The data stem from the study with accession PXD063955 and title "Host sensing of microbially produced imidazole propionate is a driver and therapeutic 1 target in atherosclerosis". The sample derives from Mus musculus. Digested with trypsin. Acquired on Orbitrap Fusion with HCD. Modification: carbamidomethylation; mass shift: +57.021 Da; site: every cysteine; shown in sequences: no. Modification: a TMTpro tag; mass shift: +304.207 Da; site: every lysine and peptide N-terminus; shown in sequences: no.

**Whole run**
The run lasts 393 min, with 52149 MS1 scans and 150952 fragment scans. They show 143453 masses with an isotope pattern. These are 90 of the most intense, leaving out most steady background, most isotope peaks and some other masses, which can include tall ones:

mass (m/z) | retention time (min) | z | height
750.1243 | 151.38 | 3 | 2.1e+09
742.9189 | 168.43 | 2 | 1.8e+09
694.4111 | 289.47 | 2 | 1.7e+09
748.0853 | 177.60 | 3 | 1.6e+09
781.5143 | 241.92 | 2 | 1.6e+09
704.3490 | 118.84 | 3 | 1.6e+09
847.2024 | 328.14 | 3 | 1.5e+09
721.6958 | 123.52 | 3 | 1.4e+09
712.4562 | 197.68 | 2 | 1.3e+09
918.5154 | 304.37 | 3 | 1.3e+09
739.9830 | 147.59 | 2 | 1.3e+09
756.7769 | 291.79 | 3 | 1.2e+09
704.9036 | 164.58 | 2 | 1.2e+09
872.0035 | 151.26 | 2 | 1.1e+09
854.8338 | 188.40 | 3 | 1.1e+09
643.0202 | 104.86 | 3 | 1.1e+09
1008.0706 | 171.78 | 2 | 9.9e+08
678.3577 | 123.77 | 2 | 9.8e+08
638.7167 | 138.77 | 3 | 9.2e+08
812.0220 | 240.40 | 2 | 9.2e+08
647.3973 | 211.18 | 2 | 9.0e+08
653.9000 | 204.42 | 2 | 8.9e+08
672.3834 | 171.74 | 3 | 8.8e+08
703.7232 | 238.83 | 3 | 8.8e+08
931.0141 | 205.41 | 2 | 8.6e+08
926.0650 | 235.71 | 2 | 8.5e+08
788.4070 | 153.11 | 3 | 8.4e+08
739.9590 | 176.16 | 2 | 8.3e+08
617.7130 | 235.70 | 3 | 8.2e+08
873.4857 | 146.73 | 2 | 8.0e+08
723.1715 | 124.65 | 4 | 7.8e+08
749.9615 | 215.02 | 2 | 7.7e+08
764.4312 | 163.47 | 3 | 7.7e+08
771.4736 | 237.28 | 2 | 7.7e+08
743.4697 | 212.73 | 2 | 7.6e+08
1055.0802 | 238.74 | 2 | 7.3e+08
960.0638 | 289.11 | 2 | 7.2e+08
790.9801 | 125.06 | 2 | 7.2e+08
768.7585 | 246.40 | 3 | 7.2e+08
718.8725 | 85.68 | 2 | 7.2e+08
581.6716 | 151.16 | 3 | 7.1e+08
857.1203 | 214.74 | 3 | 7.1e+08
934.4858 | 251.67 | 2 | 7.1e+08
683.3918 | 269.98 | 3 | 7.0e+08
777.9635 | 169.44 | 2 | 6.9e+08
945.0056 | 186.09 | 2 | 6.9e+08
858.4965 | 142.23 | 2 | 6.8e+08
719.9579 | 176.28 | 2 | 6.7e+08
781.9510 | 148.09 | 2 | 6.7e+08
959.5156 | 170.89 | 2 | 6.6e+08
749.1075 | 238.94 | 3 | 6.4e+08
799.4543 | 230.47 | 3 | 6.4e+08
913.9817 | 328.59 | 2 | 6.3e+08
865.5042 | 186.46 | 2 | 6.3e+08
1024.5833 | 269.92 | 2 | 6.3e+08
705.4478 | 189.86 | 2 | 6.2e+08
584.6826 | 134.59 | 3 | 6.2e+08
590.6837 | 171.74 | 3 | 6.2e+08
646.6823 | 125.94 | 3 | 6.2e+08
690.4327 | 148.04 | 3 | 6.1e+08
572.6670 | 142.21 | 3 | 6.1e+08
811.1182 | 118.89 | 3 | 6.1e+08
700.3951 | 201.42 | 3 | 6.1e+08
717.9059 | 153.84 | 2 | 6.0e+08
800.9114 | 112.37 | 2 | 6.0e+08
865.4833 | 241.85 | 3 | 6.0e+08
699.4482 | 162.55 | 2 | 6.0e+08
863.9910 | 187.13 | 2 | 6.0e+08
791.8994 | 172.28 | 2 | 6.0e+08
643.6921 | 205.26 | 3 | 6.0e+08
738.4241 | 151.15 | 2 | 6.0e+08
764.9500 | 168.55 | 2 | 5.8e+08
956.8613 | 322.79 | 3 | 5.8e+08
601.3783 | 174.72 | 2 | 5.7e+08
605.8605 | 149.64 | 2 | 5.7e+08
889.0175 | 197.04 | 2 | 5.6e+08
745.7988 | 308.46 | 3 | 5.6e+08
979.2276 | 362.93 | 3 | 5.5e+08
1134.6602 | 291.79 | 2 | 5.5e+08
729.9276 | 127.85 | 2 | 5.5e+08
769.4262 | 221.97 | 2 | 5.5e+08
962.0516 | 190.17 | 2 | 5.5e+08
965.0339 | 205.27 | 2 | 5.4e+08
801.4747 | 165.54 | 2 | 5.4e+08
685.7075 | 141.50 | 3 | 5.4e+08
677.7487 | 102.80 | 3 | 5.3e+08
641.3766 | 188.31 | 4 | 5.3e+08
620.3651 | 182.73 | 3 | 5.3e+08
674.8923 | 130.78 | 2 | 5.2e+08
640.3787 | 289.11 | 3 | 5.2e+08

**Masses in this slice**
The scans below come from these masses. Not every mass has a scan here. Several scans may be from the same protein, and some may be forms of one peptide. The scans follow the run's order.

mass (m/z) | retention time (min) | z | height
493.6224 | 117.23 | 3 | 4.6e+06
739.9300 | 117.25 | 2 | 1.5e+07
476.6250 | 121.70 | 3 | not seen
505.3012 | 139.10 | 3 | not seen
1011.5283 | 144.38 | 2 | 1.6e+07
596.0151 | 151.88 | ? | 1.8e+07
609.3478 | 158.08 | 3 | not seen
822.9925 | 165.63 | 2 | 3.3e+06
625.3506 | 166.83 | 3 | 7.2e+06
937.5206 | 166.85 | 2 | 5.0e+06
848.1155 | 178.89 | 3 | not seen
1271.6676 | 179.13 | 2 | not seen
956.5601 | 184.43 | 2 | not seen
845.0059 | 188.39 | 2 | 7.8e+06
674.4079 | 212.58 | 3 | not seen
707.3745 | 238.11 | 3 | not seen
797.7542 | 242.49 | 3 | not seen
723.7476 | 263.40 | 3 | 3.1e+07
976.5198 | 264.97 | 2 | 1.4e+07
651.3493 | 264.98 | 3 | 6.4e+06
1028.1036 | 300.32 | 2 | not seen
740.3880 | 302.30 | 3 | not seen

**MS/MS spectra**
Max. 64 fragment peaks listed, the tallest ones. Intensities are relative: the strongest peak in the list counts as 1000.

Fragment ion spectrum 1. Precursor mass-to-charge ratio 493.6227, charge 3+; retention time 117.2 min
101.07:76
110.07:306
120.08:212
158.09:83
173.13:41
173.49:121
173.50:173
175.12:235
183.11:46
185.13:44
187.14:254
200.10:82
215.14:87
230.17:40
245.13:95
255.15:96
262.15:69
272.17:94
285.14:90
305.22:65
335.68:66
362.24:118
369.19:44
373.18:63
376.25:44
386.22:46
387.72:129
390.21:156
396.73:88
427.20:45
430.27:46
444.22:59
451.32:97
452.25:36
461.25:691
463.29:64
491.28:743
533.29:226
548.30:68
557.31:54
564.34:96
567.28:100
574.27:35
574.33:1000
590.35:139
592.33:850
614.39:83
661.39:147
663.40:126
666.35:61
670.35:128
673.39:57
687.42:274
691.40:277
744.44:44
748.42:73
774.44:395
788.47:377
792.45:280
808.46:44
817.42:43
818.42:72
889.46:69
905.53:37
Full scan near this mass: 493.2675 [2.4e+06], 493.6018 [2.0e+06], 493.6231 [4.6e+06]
Candidate peptides: {"GETVTILAQSR": "confident, 99%"}
Ion assignments: 101.07 -> imm(Q); 158.09 -> y1-NH3+; 175.12 -> y1+; 185.13 -> LA internal; 187.14 -> TI-CO internal; 200.10 -> AQ internal; 215.14 -> TI internal; 245.13 -> y2-NH3+; 262.15 -> y2+; 305.22 -> cleaved tag; 362.24 -> b1+; 373.18 -> y3-NH3+; 390.21 -> y3+; 444.22 -> y4-NH3+; 461.25 -> y4+; 463.29 -> a2+; 491.28 -> b2+; 557.31 -> y5-NH3+; 564.34 -> a3+; 574.33 -> y5+; 592.33 -> b3+; 663.40 -> a4+; 673.39 -> b4-H2O+; 687.42 -> y6+; 691.40 -> b4+; 774.44 -> b5-H2O+; 788.47 -> y7+; 792.45 -> b5+; 905.53 -> b6+
Probably mixed in: ADVAFHFNPR (3+, m/z 493.27): 272.17 -> y2+; 386.22 -> y3+; 533.29 -> y4+; 590.35 -> b3+; 661.39 -> b4+; 670.35 -> y5+; 808.46 -> b5+; 817.42 -> y6+

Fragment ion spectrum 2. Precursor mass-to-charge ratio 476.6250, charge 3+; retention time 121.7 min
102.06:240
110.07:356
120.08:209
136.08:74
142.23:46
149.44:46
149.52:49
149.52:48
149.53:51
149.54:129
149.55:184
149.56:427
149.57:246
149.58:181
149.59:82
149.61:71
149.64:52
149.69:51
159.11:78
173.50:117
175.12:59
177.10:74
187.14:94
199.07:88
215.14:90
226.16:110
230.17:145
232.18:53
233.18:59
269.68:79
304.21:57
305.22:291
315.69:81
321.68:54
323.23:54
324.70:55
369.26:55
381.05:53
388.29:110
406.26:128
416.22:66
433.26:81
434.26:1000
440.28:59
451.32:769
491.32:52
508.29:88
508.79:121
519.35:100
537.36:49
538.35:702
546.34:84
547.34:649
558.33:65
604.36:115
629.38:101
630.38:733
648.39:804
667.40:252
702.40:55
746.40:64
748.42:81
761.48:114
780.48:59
Candidate peptides: {"EITLESK": "confident, 98%"}
Ion assignments: 102.06 -> imm(E); 187.14 -> IT-CO internal; 215.14 -> IT internal; 226.16 -> y1++; 269.68 -> y2++; 305.22 -> cleaved tag; 406.26 -> a1+; 434.26 -> b1+; 451.32 -> y1+; 519.35 -> a2+; 538.35 -> y2+; 547.34 -> b2+; 630.38 -> b3-H2O+; 648.39 -> b3+; 667.40 -> y3+; 761.48 -> b4+; 780.48 -> y4+

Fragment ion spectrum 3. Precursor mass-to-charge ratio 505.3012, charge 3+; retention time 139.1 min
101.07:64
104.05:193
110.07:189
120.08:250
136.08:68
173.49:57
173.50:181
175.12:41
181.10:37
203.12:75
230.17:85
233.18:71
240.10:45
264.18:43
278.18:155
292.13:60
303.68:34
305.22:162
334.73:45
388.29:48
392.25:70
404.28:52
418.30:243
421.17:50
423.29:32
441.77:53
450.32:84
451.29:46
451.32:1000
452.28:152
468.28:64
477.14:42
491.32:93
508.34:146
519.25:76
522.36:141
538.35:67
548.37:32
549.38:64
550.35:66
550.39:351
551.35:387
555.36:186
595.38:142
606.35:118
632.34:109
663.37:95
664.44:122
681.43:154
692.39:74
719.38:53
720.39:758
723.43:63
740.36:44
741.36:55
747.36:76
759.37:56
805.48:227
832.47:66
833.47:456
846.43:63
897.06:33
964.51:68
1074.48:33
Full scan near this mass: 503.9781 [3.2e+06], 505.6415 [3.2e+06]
Candidate peptides: {"SVDGGLMVK": "confident, 99%"}
Ion assignments: 104.05 -> imm(M); 305.22 -> cleaved tag; 392.25 -> b1+; 451.32 -> y1+; 491.32 -> b2+; 550.39 -> y2+; 606.35 -> b3+; 663.37 -> b4+; 681.43 -> y3+; 692.39 -> a5+; 720.39 -> b5+; 805.48 -> a6+; 833.47 -> b6+; 964.51 -> b7+

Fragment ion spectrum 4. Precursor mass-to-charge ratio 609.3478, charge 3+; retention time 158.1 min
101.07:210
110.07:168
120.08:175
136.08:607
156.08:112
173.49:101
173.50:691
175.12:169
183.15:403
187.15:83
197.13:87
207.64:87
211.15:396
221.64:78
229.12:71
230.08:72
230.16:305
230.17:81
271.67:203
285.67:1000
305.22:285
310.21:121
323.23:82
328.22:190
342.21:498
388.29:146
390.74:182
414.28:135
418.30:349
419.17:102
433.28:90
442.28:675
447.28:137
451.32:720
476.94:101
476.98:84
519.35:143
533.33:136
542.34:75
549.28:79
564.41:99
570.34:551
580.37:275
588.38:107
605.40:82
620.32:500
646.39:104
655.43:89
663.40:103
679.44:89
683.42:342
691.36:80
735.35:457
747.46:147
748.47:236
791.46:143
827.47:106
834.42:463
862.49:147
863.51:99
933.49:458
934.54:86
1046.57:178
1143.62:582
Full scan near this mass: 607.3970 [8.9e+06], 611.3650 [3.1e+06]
Candidate peptides: {"HQLPLVVDAICTR": "confident, 99%"}
Ion assignments: 101.07 -> imm(Q); 110.07 -> imm(H); 175.12 -> y1+; 183.15 -> LP-CO internal; 211.15 -> LP internal; 221.64 -> b1++; 285.67 -> b2++; 305.22 -> cleaved tag; 310.21 -> PLV internal; 342.21 -> b3++; 390.74 -> b4++; 414.28 -> a1+; 419.17 -> y3-NH3+; 442.28 -> b1+; 447.28 -> b5++; 542.34 -> a2+; 549.28 -> y4+; 570.34 -> b2+; 620.32 -> y5+; 655.43 -> a3+; 683.42 -> b3+; 735.35 -> y6+; 834.42 -> y7+; 933.49 -> y8+; 1046.57 -> y9+; 1143.62 -> y10+

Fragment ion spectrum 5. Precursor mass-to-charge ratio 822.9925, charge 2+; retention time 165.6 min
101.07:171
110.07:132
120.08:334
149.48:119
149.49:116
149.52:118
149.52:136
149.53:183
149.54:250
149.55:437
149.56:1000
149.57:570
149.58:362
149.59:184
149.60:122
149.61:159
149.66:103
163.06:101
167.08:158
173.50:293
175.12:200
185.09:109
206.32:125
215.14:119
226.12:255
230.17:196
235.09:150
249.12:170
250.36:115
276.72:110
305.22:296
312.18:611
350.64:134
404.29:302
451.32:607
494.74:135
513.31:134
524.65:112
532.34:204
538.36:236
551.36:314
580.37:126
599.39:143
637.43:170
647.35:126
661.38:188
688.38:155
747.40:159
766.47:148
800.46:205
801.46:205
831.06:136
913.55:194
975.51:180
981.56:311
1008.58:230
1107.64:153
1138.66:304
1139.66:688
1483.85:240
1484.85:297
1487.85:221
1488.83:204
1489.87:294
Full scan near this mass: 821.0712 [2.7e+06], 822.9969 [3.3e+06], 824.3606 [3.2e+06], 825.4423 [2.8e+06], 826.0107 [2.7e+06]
Candidate peptides: {"VFLSQEVSK": "confident, 99%"}
Ion assignments: 101.07 -> imm(Q); 120.08 -> imm(F); 305.22 -> cleaved tag; 404.29 -> b1+; 451.32 -> y1+; 538.36 -> y2+; 551.36 -> b2+; 637.43 -> y3+; 766.47 -> y4+; 981.56 -> y6+; 1008.58 -> b6+; 1107.64 -> b7+

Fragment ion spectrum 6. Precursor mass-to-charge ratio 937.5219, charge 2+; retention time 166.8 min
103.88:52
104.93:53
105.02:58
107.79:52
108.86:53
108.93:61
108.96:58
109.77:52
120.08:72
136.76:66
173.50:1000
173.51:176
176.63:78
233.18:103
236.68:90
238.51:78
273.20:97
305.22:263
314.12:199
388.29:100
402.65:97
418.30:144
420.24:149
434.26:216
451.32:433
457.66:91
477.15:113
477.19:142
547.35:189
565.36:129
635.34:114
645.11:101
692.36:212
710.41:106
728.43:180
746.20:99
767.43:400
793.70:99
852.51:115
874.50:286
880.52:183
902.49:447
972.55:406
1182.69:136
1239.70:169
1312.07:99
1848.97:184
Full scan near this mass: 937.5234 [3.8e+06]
Candidate peptides: {"DSQGPLPFYNK": "confident, 99%"}
Ion assignments: 120.08 -> imm(F); 305.22 -> cleaved tag; 420.24 -> b1+; 451.32 -> y1+; 565.36 -> y2+; 635.34 -> b3+; 692.36 -> b4+; 728.43 -> y3+; 874.50 -> a6+; 902.49 -> b6+; 972.55 -> y5+; 1182.69 -> y7+; 1239.70 -> y8+

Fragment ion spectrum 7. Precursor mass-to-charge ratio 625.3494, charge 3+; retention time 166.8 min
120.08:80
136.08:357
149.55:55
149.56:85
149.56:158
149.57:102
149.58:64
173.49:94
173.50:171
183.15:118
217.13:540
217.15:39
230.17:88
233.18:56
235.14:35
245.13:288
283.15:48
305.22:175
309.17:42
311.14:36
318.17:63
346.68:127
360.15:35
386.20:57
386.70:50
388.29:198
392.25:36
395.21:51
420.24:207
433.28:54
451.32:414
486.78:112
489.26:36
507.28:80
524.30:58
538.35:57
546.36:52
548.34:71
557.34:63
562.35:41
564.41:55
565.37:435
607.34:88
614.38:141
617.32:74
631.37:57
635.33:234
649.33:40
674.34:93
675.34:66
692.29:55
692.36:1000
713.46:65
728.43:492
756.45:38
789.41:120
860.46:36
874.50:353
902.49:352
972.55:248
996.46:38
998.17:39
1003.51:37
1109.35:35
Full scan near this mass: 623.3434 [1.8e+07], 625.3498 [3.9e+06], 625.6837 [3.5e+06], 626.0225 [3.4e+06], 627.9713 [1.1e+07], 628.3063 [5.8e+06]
The same neutral mass as scan 6, at another charge and at about the same time. Shared peaks include scan 6's b1+, b3+, b4+, b6+, y1+, y2+, y3+ and y5+.
Candidate peptides: {"DSQGPLPFYNK": "confident, 99%"}
Ion assignments: 120.08 -> imm(F); 136.08 -> imm(Y); 217.13 -> PF-CO internal; 245.13 -> PF internal; 283.15 -> FY-CO internal; 305.22 -> cleaved tag; 311.14 -> FY internal; 392.25 -> a1+; 420.24 -> b1+; 451.32 -> y1+; 486.78 -> y5++; 489.26 -> b2-H2O+; 507.28 -> b2+; 548.34 -> y2-NH3+; 565.37 -> y2+; 607.34 -> a3+; 617.32 -> b3-H2O+; 635.33 -> b3+; 674.34 -> b4-H2O+; 692.36 -> b4+; 728.43 -> y3+; 789.41 -> b5+; 874.50 -> a6+; 902.49 -> b6+; 972.55 -> y5+

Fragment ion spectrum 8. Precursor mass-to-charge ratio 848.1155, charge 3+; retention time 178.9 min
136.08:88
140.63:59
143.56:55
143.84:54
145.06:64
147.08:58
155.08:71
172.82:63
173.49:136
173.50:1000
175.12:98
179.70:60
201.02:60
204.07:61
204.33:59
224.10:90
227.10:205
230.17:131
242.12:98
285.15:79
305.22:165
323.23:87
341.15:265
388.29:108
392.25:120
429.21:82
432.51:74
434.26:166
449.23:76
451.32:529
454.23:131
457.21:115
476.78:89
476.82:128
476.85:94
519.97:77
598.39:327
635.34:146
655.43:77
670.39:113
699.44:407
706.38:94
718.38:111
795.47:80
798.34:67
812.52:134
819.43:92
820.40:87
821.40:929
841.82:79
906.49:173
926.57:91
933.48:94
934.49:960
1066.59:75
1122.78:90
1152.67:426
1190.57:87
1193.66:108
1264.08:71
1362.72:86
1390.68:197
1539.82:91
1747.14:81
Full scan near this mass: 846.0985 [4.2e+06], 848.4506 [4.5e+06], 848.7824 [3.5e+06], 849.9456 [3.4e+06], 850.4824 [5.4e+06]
Candidate peptides: {"SQDADLPGSSGAPENLTFK": "confident, 99%"}
Ion assignments: 145.06 -> GS internal; 155.08 -> PG internal; 224.10 -> PGS-H2O internal; 227.10 -> PE internal; 242.12 -> PGS internal; 305.22 -> cleaved tag; 341.15 -> PEN internal; 392.25 -> b1+; 451.32 -> y1+; 454.23 -> PENL internal; 457.21 -> PGSSGA internal; 598.39 -> y2+; 635.34 -> b3+; 699.44 -> y3+; 706.38 -> b4+; 812.52 -> y4+; 821.40 -> b5+; 906.49 -> a6+; 926.57 -> y5+; 934.49 -> b6+; 1152.67 -> y7+; 1390.68 -> b12+

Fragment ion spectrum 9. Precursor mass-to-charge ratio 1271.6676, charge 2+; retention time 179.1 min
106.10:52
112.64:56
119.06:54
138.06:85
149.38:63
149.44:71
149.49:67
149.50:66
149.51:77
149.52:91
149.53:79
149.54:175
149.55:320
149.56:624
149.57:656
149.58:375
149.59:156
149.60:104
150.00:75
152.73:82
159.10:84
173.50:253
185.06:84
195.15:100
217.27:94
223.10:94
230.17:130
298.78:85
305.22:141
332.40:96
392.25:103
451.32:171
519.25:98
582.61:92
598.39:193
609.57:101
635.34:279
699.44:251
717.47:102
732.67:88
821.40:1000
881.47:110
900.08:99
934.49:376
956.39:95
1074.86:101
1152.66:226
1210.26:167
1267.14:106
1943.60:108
Same neutral mass as scan 8, in a different charge state and at about the same time. The peaks in common include that scan's b1+, b3+, b5+, b6+, y1+, y2+, y3+ and y7+.
Candidate peptides: {"SQDADLPGSSGAPENLTFK": "probable, 90%"}
Ion assignments: 305.22 -> cleaved tag; 392.25 -> b1+; 451.32 -> y1+; 598.39 -> y2+; 635.34 -> b3+; 699.44 -> y3+; 821.40 -> b5+; 934.49 -> b6+; 1152.66 -> y7+

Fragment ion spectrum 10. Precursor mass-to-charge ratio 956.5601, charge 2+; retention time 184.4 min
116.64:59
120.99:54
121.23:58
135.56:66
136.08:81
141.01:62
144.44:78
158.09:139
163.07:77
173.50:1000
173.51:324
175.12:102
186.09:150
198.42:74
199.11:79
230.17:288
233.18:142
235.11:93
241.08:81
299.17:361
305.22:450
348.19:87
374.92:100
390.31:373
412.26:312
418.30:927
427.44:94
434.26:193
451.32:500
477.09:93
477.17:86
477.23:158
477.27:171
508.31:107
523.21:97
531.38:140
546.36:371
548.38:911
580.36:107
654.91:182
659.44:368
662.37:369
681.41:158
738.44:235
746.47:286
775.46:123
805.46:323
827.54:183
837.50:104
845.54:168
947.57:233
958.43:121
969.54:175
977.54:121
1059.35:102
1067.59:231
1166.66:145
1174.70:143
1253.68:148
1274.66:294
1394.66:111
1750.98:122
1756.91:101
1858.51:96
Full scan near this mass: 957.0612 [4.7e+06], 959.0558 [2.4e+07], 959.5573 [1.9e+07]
Candidate peptides: {"LQLSVTEVGTEK": "probable, 90%"}
Ion assignments: 305.22 -> cleaved tag; 390.31 -> a1+; 418.30 -> b1+; 451.32 -> y1+; 546.36 -> b2+; 580.36 -> y2+; 659.44 -> b3+; 681.41 -> y3+; 738.44 -> y4+; 746.47 -> b4+; 827.54 -> b5-H2O+; 837.50 -> y5+; 845.54 -> b5+; 947.57 -> precursor-H2O++; 1067.59 -> y7+; 1166.66 -> y8+; 1174.70 -> b8+; 1253.68 -> y9+

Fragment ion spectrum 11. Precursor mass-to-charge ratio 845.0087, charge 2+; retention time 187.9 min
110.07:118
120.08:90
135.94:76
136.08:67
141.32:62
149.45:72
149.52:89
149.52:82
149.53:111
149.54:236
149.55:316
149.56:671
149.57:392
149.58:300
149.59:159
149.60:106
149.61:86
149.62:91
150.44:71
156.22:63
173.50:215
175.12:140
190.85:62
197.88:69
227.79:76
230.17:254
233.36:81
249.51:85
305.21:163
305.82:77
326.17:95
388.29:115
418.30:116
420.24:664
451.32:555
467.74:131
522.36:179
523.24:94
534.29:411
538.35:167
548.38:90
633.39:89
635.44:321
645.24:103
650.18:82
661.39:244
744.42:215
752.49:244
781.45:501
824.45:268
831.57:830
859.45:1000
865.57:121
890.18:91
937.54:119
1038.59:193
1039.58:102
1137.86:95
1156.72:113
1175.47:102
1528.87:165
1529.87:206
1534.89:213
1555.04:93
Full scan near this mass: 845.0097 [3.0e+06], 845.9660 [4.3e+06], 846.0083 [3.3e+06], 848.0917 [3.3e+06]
Candidate peptides: {"DLQYITISK": "confident, 99%"}
Ion assignments: 136.08 -> imm(Y); 305.21 -> cleaved tag; 420.24 -> b1+; 451.32 -> y1+; 538.35 -> y2+; 633.39 -> a3+; 661.39 -> b3+; 752.49 -> y4+; 824.45 -> b4+; 865.57 -> y5+; 937.54 -> b5+; 1038.59 -> b6+
Probably mixed in: DNPLDPVLAK (2+, m/z 845.51): 522.36 -> y2+; 534.29 -> b2+; 635.44 -> y3+; 744.42 -> b4+; 831.57 -> y5+; 859.45 -> b5+; 1156.72 -> y8+

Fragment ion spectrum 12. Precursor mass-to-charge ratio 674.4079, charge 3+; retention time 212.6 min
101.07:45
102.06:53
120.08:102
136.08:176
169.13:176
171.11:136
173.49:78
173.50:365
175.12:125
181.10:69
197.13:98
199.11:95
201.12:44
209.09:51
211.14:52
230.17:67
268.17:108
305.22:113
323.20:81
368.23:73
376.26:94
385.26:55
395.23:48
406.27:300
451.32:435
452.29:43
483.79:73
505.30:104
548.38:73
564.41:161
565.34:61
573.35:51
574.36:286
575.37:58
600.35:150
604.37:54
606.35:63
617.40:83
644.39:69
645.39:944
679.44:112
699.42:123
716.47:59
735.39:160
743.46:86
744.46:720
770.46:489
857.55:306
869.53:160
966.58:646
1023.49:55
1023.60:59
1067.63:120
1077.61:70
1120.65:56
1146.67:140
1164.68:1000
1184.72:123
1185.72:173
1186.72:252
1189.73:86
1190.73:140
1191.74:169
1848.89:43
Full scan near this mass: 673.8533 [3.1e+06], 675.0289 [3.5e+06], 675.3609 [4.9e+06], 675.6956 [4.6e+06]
Candidate peptides: {"TPAAVLPTPVAVSQPIR": "confident, 99%"}
Ion assignments: 101.07 -> imm(Q); 169.13 -> PV-CO internal; 171.11 -> AV internal; 175.12 -> y1+; 181.10 -> PT-H2O internal; 197.13 -> PV internal; 199.11 -> PT internal; 211.14 -> LP internal; 268.17 -> PVA internal; 305.22 -> cleaved tag; 368.23 -> y3-NH3+; 385.26 -> y3+; 395.23 -> PTPV internal; 406.27 -> b1+; 452.29 -> PAAVL internal; 483.79 -> y9++; 565.34 -> PTPVAV internal; 574.36 -> b3+; 600.35 -> y5+; 617.40 -> a4+; 645.39 -> b4+; 699.42 -> y6+; 716.47 -> a5+; 744.46 -> b5+; 770.46 -> y7+; 857.55 -> b6+; 869.53 -> y8+; 966.58 -> y9+; 1067.63 -> y10+; 1146.67 -> y11-H2O+; 1164.68 -> y11+

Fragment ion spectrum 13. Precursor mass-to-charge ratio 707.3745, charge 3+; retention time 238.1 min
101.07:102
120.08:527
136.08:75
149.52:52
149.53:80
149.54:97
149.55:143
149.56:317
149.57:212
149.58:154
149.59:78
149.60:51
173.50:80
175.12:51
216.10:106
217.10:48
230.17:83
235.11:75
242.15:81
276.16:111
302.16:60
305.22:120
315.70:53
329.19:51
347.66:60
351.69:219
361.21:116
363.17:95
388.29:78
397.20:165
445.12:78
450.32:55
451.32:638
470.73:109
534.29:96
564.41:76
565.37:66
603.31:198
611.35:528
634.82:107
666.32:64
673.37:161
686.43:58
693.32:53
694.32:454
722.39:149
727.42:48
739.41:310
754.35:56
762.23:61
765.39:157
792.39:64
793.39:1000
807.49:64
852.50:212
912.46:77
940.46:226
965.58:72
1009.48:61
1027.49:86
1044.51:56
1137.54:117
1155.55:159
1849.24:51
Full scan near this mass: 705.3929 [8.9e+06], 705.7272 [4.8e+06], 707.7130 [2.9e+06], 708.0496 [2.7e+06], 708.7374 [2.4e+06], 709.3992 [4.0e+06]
Candidate peptides: {"NDCVFSQLLQCK": "confident, 99%"}
Ion assignments: 101.07 -> imm(Q); 120.08 -> imm(F); 216.10 -> SQ internal; 217.10 -> FS-H2O internal; 235.11 -> FS internal; 242.15 -> QL internal; 305.22 -> cleaved tag; 329.19 -> SQL internal; 363.17 -> FSQ internal; 451.32 -> y1+; 534.29 -> b2+; 611.35 -> y2+; 666.32 -> a3+; 694.32 -> b3+; 722.39 -> y3-NH3+; 739.41 -> y3+; 765.39 -> a4+; 793.39 -> b4+; 852.50 -> y4+; 912.46 -> a5+; 940.46 -> b5+; 965.58 -> y5+; 1009.48 -> b6-H2O+; 1027.49 -> b6+; 1137.54 -> b7-H2O+; 1155.55 -> b7+

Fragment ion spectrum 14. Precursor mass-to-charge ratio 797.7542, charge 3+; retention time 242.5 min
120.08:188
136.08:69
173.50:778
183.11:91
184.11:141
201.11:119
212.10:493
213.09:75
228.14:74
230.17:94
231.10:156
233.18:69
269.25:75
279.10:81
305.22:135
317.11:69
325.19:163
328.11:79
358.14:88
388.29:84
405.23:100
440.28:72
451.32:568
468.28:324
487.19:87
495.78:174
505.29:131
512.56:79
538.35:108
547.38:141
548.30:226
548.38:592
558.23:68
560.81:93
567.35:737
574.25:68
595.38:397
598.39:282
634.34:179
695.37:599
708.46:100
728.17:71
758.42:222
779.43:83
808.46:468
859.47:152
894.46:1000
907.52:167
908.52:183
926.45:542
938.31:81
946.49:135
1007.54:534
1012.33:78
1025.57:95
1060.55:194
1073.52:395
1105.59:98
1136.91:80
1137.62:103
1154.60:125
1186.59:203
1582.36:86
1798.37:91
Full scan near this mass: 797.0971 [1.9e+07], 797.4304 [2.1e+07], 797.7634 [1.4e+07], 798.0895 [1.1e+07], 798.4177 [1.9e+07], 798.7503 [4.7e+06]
Candidate peptides: {"YVPDDIPNINSTCFK": "confident, 99%"}
Ion assignments: 120.08 -> imm(F); 136.08 -> imm(Y); 305.22 -> cleaved tag; 325.19 -> IPN internal; 328.11 -> PDD internal; 440.28 -> a1+; 451.32 -> y1+; 468.28 -> b1+; 567.35 -> b2+; 598.39 -> y2+; 758.42 -> y3+; 779.43 -> b4+; 859.47 -> y4+; 894.46 -> b5+; 946.49 -> y5+; 1007.54 -> b6+; 1060.55 -> y6+

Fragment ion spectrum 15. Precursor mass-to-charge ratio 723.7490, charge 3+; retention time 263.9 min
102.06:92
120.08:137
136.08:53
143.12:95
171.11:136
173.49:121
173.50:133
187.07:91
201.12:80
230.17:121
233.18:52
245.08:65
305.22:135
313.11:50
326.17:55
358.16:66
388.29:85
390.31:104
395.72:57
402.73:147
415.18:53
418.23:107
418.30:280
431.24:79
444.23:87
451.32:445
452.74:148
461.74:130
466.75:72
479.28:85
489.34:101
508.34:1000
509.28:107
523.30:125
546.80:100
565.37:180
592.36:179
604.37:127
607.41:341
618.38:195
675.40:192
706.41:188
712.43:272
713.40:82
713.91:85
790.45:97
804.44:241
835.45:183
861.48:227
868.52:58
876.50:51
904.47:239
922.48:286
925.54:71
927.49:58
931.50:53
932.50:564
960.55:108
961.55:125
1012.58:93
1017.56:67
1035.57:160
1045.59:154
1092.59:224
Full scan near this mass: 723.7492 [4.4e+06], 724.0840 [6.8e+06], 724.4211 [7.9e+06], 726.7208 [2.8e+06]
Candidate peptides: {"SSLNESLGLEDLVGK": "confident, 99%"}
Ion assignments: 102.06 -> imm(E); 305.22 -> cleaved tag; 358.16 -> LED internal; 415.18 -> GLED internal; 451.32 -> y1+; 479.28 -> b2+; 508.34 -> y2+; 592.36 -> b3+; 607.41 -> y3+; 706.41 -> b4+; 835.45 -> b5+; 904.47 -> b6-H2O+; 922.48 -> b6+; 1017.56 -> b7-H2O+; 1035.57 -> b7+; 1092.59 -> b8+
Probably mixed in: LGEWAVVTGGTDGIGK (3+, m/z 723.41): 604.37 -> b3+; 790.45 -> b4+; 861.48 -> b5+; 960.55 -> b6+

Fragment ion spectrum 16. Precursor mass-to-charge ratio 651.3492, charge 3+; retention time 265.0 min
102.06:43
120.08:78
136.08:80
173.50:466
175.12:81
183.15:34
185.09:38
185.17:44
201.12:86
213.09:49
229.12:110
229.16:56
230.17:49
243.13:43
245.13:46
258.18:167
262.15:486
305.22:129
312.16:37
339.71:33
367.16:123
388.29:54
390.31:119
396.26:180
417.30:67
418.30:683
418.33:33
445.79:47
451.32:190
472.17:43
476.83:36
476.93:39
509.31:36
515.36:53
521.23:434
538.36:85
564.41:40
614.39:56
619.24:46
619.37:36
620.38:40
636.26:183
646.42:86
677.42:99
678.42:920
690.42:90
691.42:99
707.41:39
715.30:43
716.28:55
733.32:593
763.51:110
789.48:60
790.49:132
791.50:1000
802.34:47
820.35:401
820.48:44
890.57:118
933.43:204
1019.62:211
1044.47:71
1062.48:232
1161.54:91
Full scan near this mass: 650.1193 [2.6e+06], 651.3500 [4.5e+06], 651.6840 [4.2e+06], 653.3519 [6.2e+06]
Candidate peptides: {"LPYLVELSPDGSDSR": "confident, 99%"}
Ion assignments: 102.06 -> imm(E); 136.08 -> imm(Y); 175.12 -> y1+; 185.09 -> SP internal; 201.12 -> LS internal; 213.09 -> PD internal; 229.12 -> VE internal; 243.13 -> EL internal; 245.13 -> y2-NH3+; 262.15 -> y2+; 305.22 -> cleaved tag; 367.16 -> y7++; 390.31 -> a1+; 418.30 -> b1+; 472.17 -> PDGSD internal; 515.36 -> b2+; 521.23 -> y5+; 619.24 -> y6-NH3+; 636.26 -> y6+; 678.42 -> b3+; 715.30 -> y7-H2O+; 716.28 -> y7-NH3+; 733.32 -> y7+; 763.51 -> a4+; 791.50 -> b4+; 802.34 -> y8-H2O+; 820.35 -> y8+; 890.57 -> b5+; 933.43 -> y9+; 1019.62 -> b6+; 1044.47 -> y10-H2O+; 1062.48 -> y10+; 1161.54 -> y11+

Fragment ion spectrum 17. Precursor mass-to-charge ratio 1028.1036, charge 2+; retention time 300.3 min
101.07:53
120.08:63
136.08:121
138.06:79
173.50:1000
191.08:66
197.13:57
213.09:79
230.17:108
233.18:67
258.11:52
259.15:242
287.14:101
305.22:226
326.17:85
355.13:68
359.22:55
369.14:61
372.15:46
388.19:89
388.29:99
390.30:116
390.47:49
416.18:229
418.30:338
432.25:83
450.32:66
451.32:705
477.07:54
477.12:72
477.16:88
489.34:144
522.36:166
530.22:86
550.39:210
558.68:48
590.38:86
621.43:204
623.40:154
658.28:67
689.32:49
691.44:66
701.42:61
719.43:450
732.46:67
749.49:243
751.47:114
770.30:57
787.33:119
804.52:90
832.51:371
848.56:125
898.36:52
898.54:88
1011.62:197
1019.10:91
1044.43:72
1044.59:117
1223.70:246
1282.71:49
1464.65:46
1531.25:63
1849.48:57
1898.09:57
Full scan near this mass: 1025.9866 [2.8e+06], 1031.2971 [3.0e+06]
Candidate peptides: {"LATELPDLFQTAK": "confident, 99%"}
Ion assignments: 101.07 -> imm(Q); 120.08 -> imm(F); 213.09 -> PD internal; 305.22 -> cleaved tag; 326.17 -> LPD internal; 390.30 -> a1+; 418.30 -> b1+; 451.32 -> y1+; 489.34 -> b2+; 522.36 -> y2+; 590.38 -> b3+; 623.40 -> y3+; 691.44 -> a4+; 701.42 -> b4-H2O+; 719.43 -> b4+; 751.47 -> y4+; 804.52 -> a5+; 832.51 -> b5+; 898.54 -> y5+; 1011.62 -> y6+; 1019.10 -> precursor-H2O++; 1044.59 -> b7+; 1223.70 -> y8+

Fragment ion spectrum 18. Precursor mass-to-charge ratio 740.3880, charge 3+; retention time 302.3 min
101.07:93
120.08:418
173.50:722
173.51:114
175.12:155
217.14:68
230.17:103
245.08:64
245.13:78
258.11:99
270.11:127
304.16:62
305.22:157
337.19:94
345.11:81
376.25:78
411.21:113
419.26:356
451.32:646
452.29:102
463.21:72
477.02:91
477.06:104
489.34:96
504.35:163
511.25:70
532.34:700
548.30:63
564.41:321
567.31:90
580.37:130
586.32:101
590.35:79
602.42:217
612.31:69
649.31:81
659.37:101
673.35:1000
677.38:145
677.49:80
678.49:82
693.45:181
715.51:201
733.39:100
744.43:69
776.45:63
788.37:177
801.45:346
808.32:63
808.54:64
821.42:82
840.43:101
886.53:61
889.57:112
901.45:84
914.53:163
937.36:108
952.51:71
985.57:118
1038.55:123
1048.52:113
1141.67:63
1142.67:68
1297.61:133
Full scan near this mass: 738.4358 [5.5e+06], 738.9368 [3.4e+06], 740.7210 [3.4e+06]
Candidate peptides: {"NIPN[Deamidated]GLQEFLDPLCQR": "probable, 95%"}
Ion assignments: 101.07 -> imm(Q); 120.08 -> imm(F); 175.12 -> y1+; 270.11 -> PN[Deamidated]G internal; 305.22 -> cleaved tag; 419.26 -> b1+; 463.21 -> y3+; 504.35 -> a2+; 511.25 -> PN[Deamidated]GLQ internal; 532.34 -> b2+; 673.35 -> y5+; 744.43 -> b4+; 788.37 -> y6+; 801.45 -> b5+; 886.53 -> a6+; 914.53 -> b6+; 1048.52 -> y8+

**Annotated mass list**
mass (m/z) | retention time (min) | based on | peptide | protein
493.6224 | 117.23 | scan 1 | GETVTILAQSR | Tjp2
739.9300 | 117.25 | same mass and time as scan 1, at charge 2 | GETVTILAQSR | Tjp2
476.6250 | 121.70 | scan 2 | EITLESK | Atg3
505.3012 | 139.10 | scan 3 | SVDGGLMVK | Afdn
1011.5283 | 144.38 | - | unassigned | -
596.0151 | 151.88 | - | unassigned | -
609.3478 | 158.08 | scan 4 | HQLPLVVDAICTR | Ankfy1
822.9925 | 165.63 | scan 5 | VFLSQEVSK | Spag5
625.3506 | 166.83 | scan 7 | DSQGPLPFYNK | Slc25a10
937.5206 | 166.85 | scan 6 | DSQGPLPFYNK | Slc25a10
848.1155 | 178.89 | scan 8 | SQDADLPGSSGAPENLTFK | Afdn
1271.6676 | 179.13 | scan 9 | SQDADLPGSSGAPENLTFK | Afdn
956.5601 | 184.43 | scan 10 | LQLSVTEVGTEK | Afdn
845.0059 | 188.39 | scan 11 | DLQYITISK | Afdn
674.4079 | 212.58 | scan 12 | TPAAVLPTPVAVSQPIR | Afdn
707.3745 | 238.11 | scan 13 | NDCVFSQLLQCK | Ankfy1
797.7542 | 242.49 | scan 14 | YVPDDIPNINSTCFK | Afdn
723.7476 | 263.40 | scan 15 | SSLNESLGLEDLVGK | Spag5
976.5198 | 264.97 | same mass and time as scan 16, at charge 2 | LPYLVELSPDGSDSR | a variant or close relative of Afdn
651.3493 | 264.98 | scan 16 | LPYLVELSPDGSDSR | a variant or close relative of Afdn
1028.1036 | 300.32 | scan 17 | LATELPDLFQTAK | Tjp2
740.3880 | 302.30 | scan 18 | NIPN[Deamidated]GLQEFLDPLCQR | Afdn

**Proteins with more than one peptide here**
- Scans 1 and 17: 2 peptides of Tight junction protein 2 (Tjp2, Q9Z0U1). These scans cover residues 561-571 and 729-741 of its 1167 residues.
- Scans 3, 8, 9, 10, 11, 12, 14, 16 and 18: 8 peptides of Afadin (Afdn, Q9QZQ1) or of its close relatives.
- Scans 4 and 13: 2 peptides of Rabankyrin-5 (Ankfy1, Q810B6). These scans cover residues 379-390 and 665-677 of its 1169 residues.
- Scans 5 and 15: 2 peptides of Sperm-associated antigen 5 (Spag5, Q7TME2). These scans cover residues 160-174 and 1085-1093 of its 1165 residues.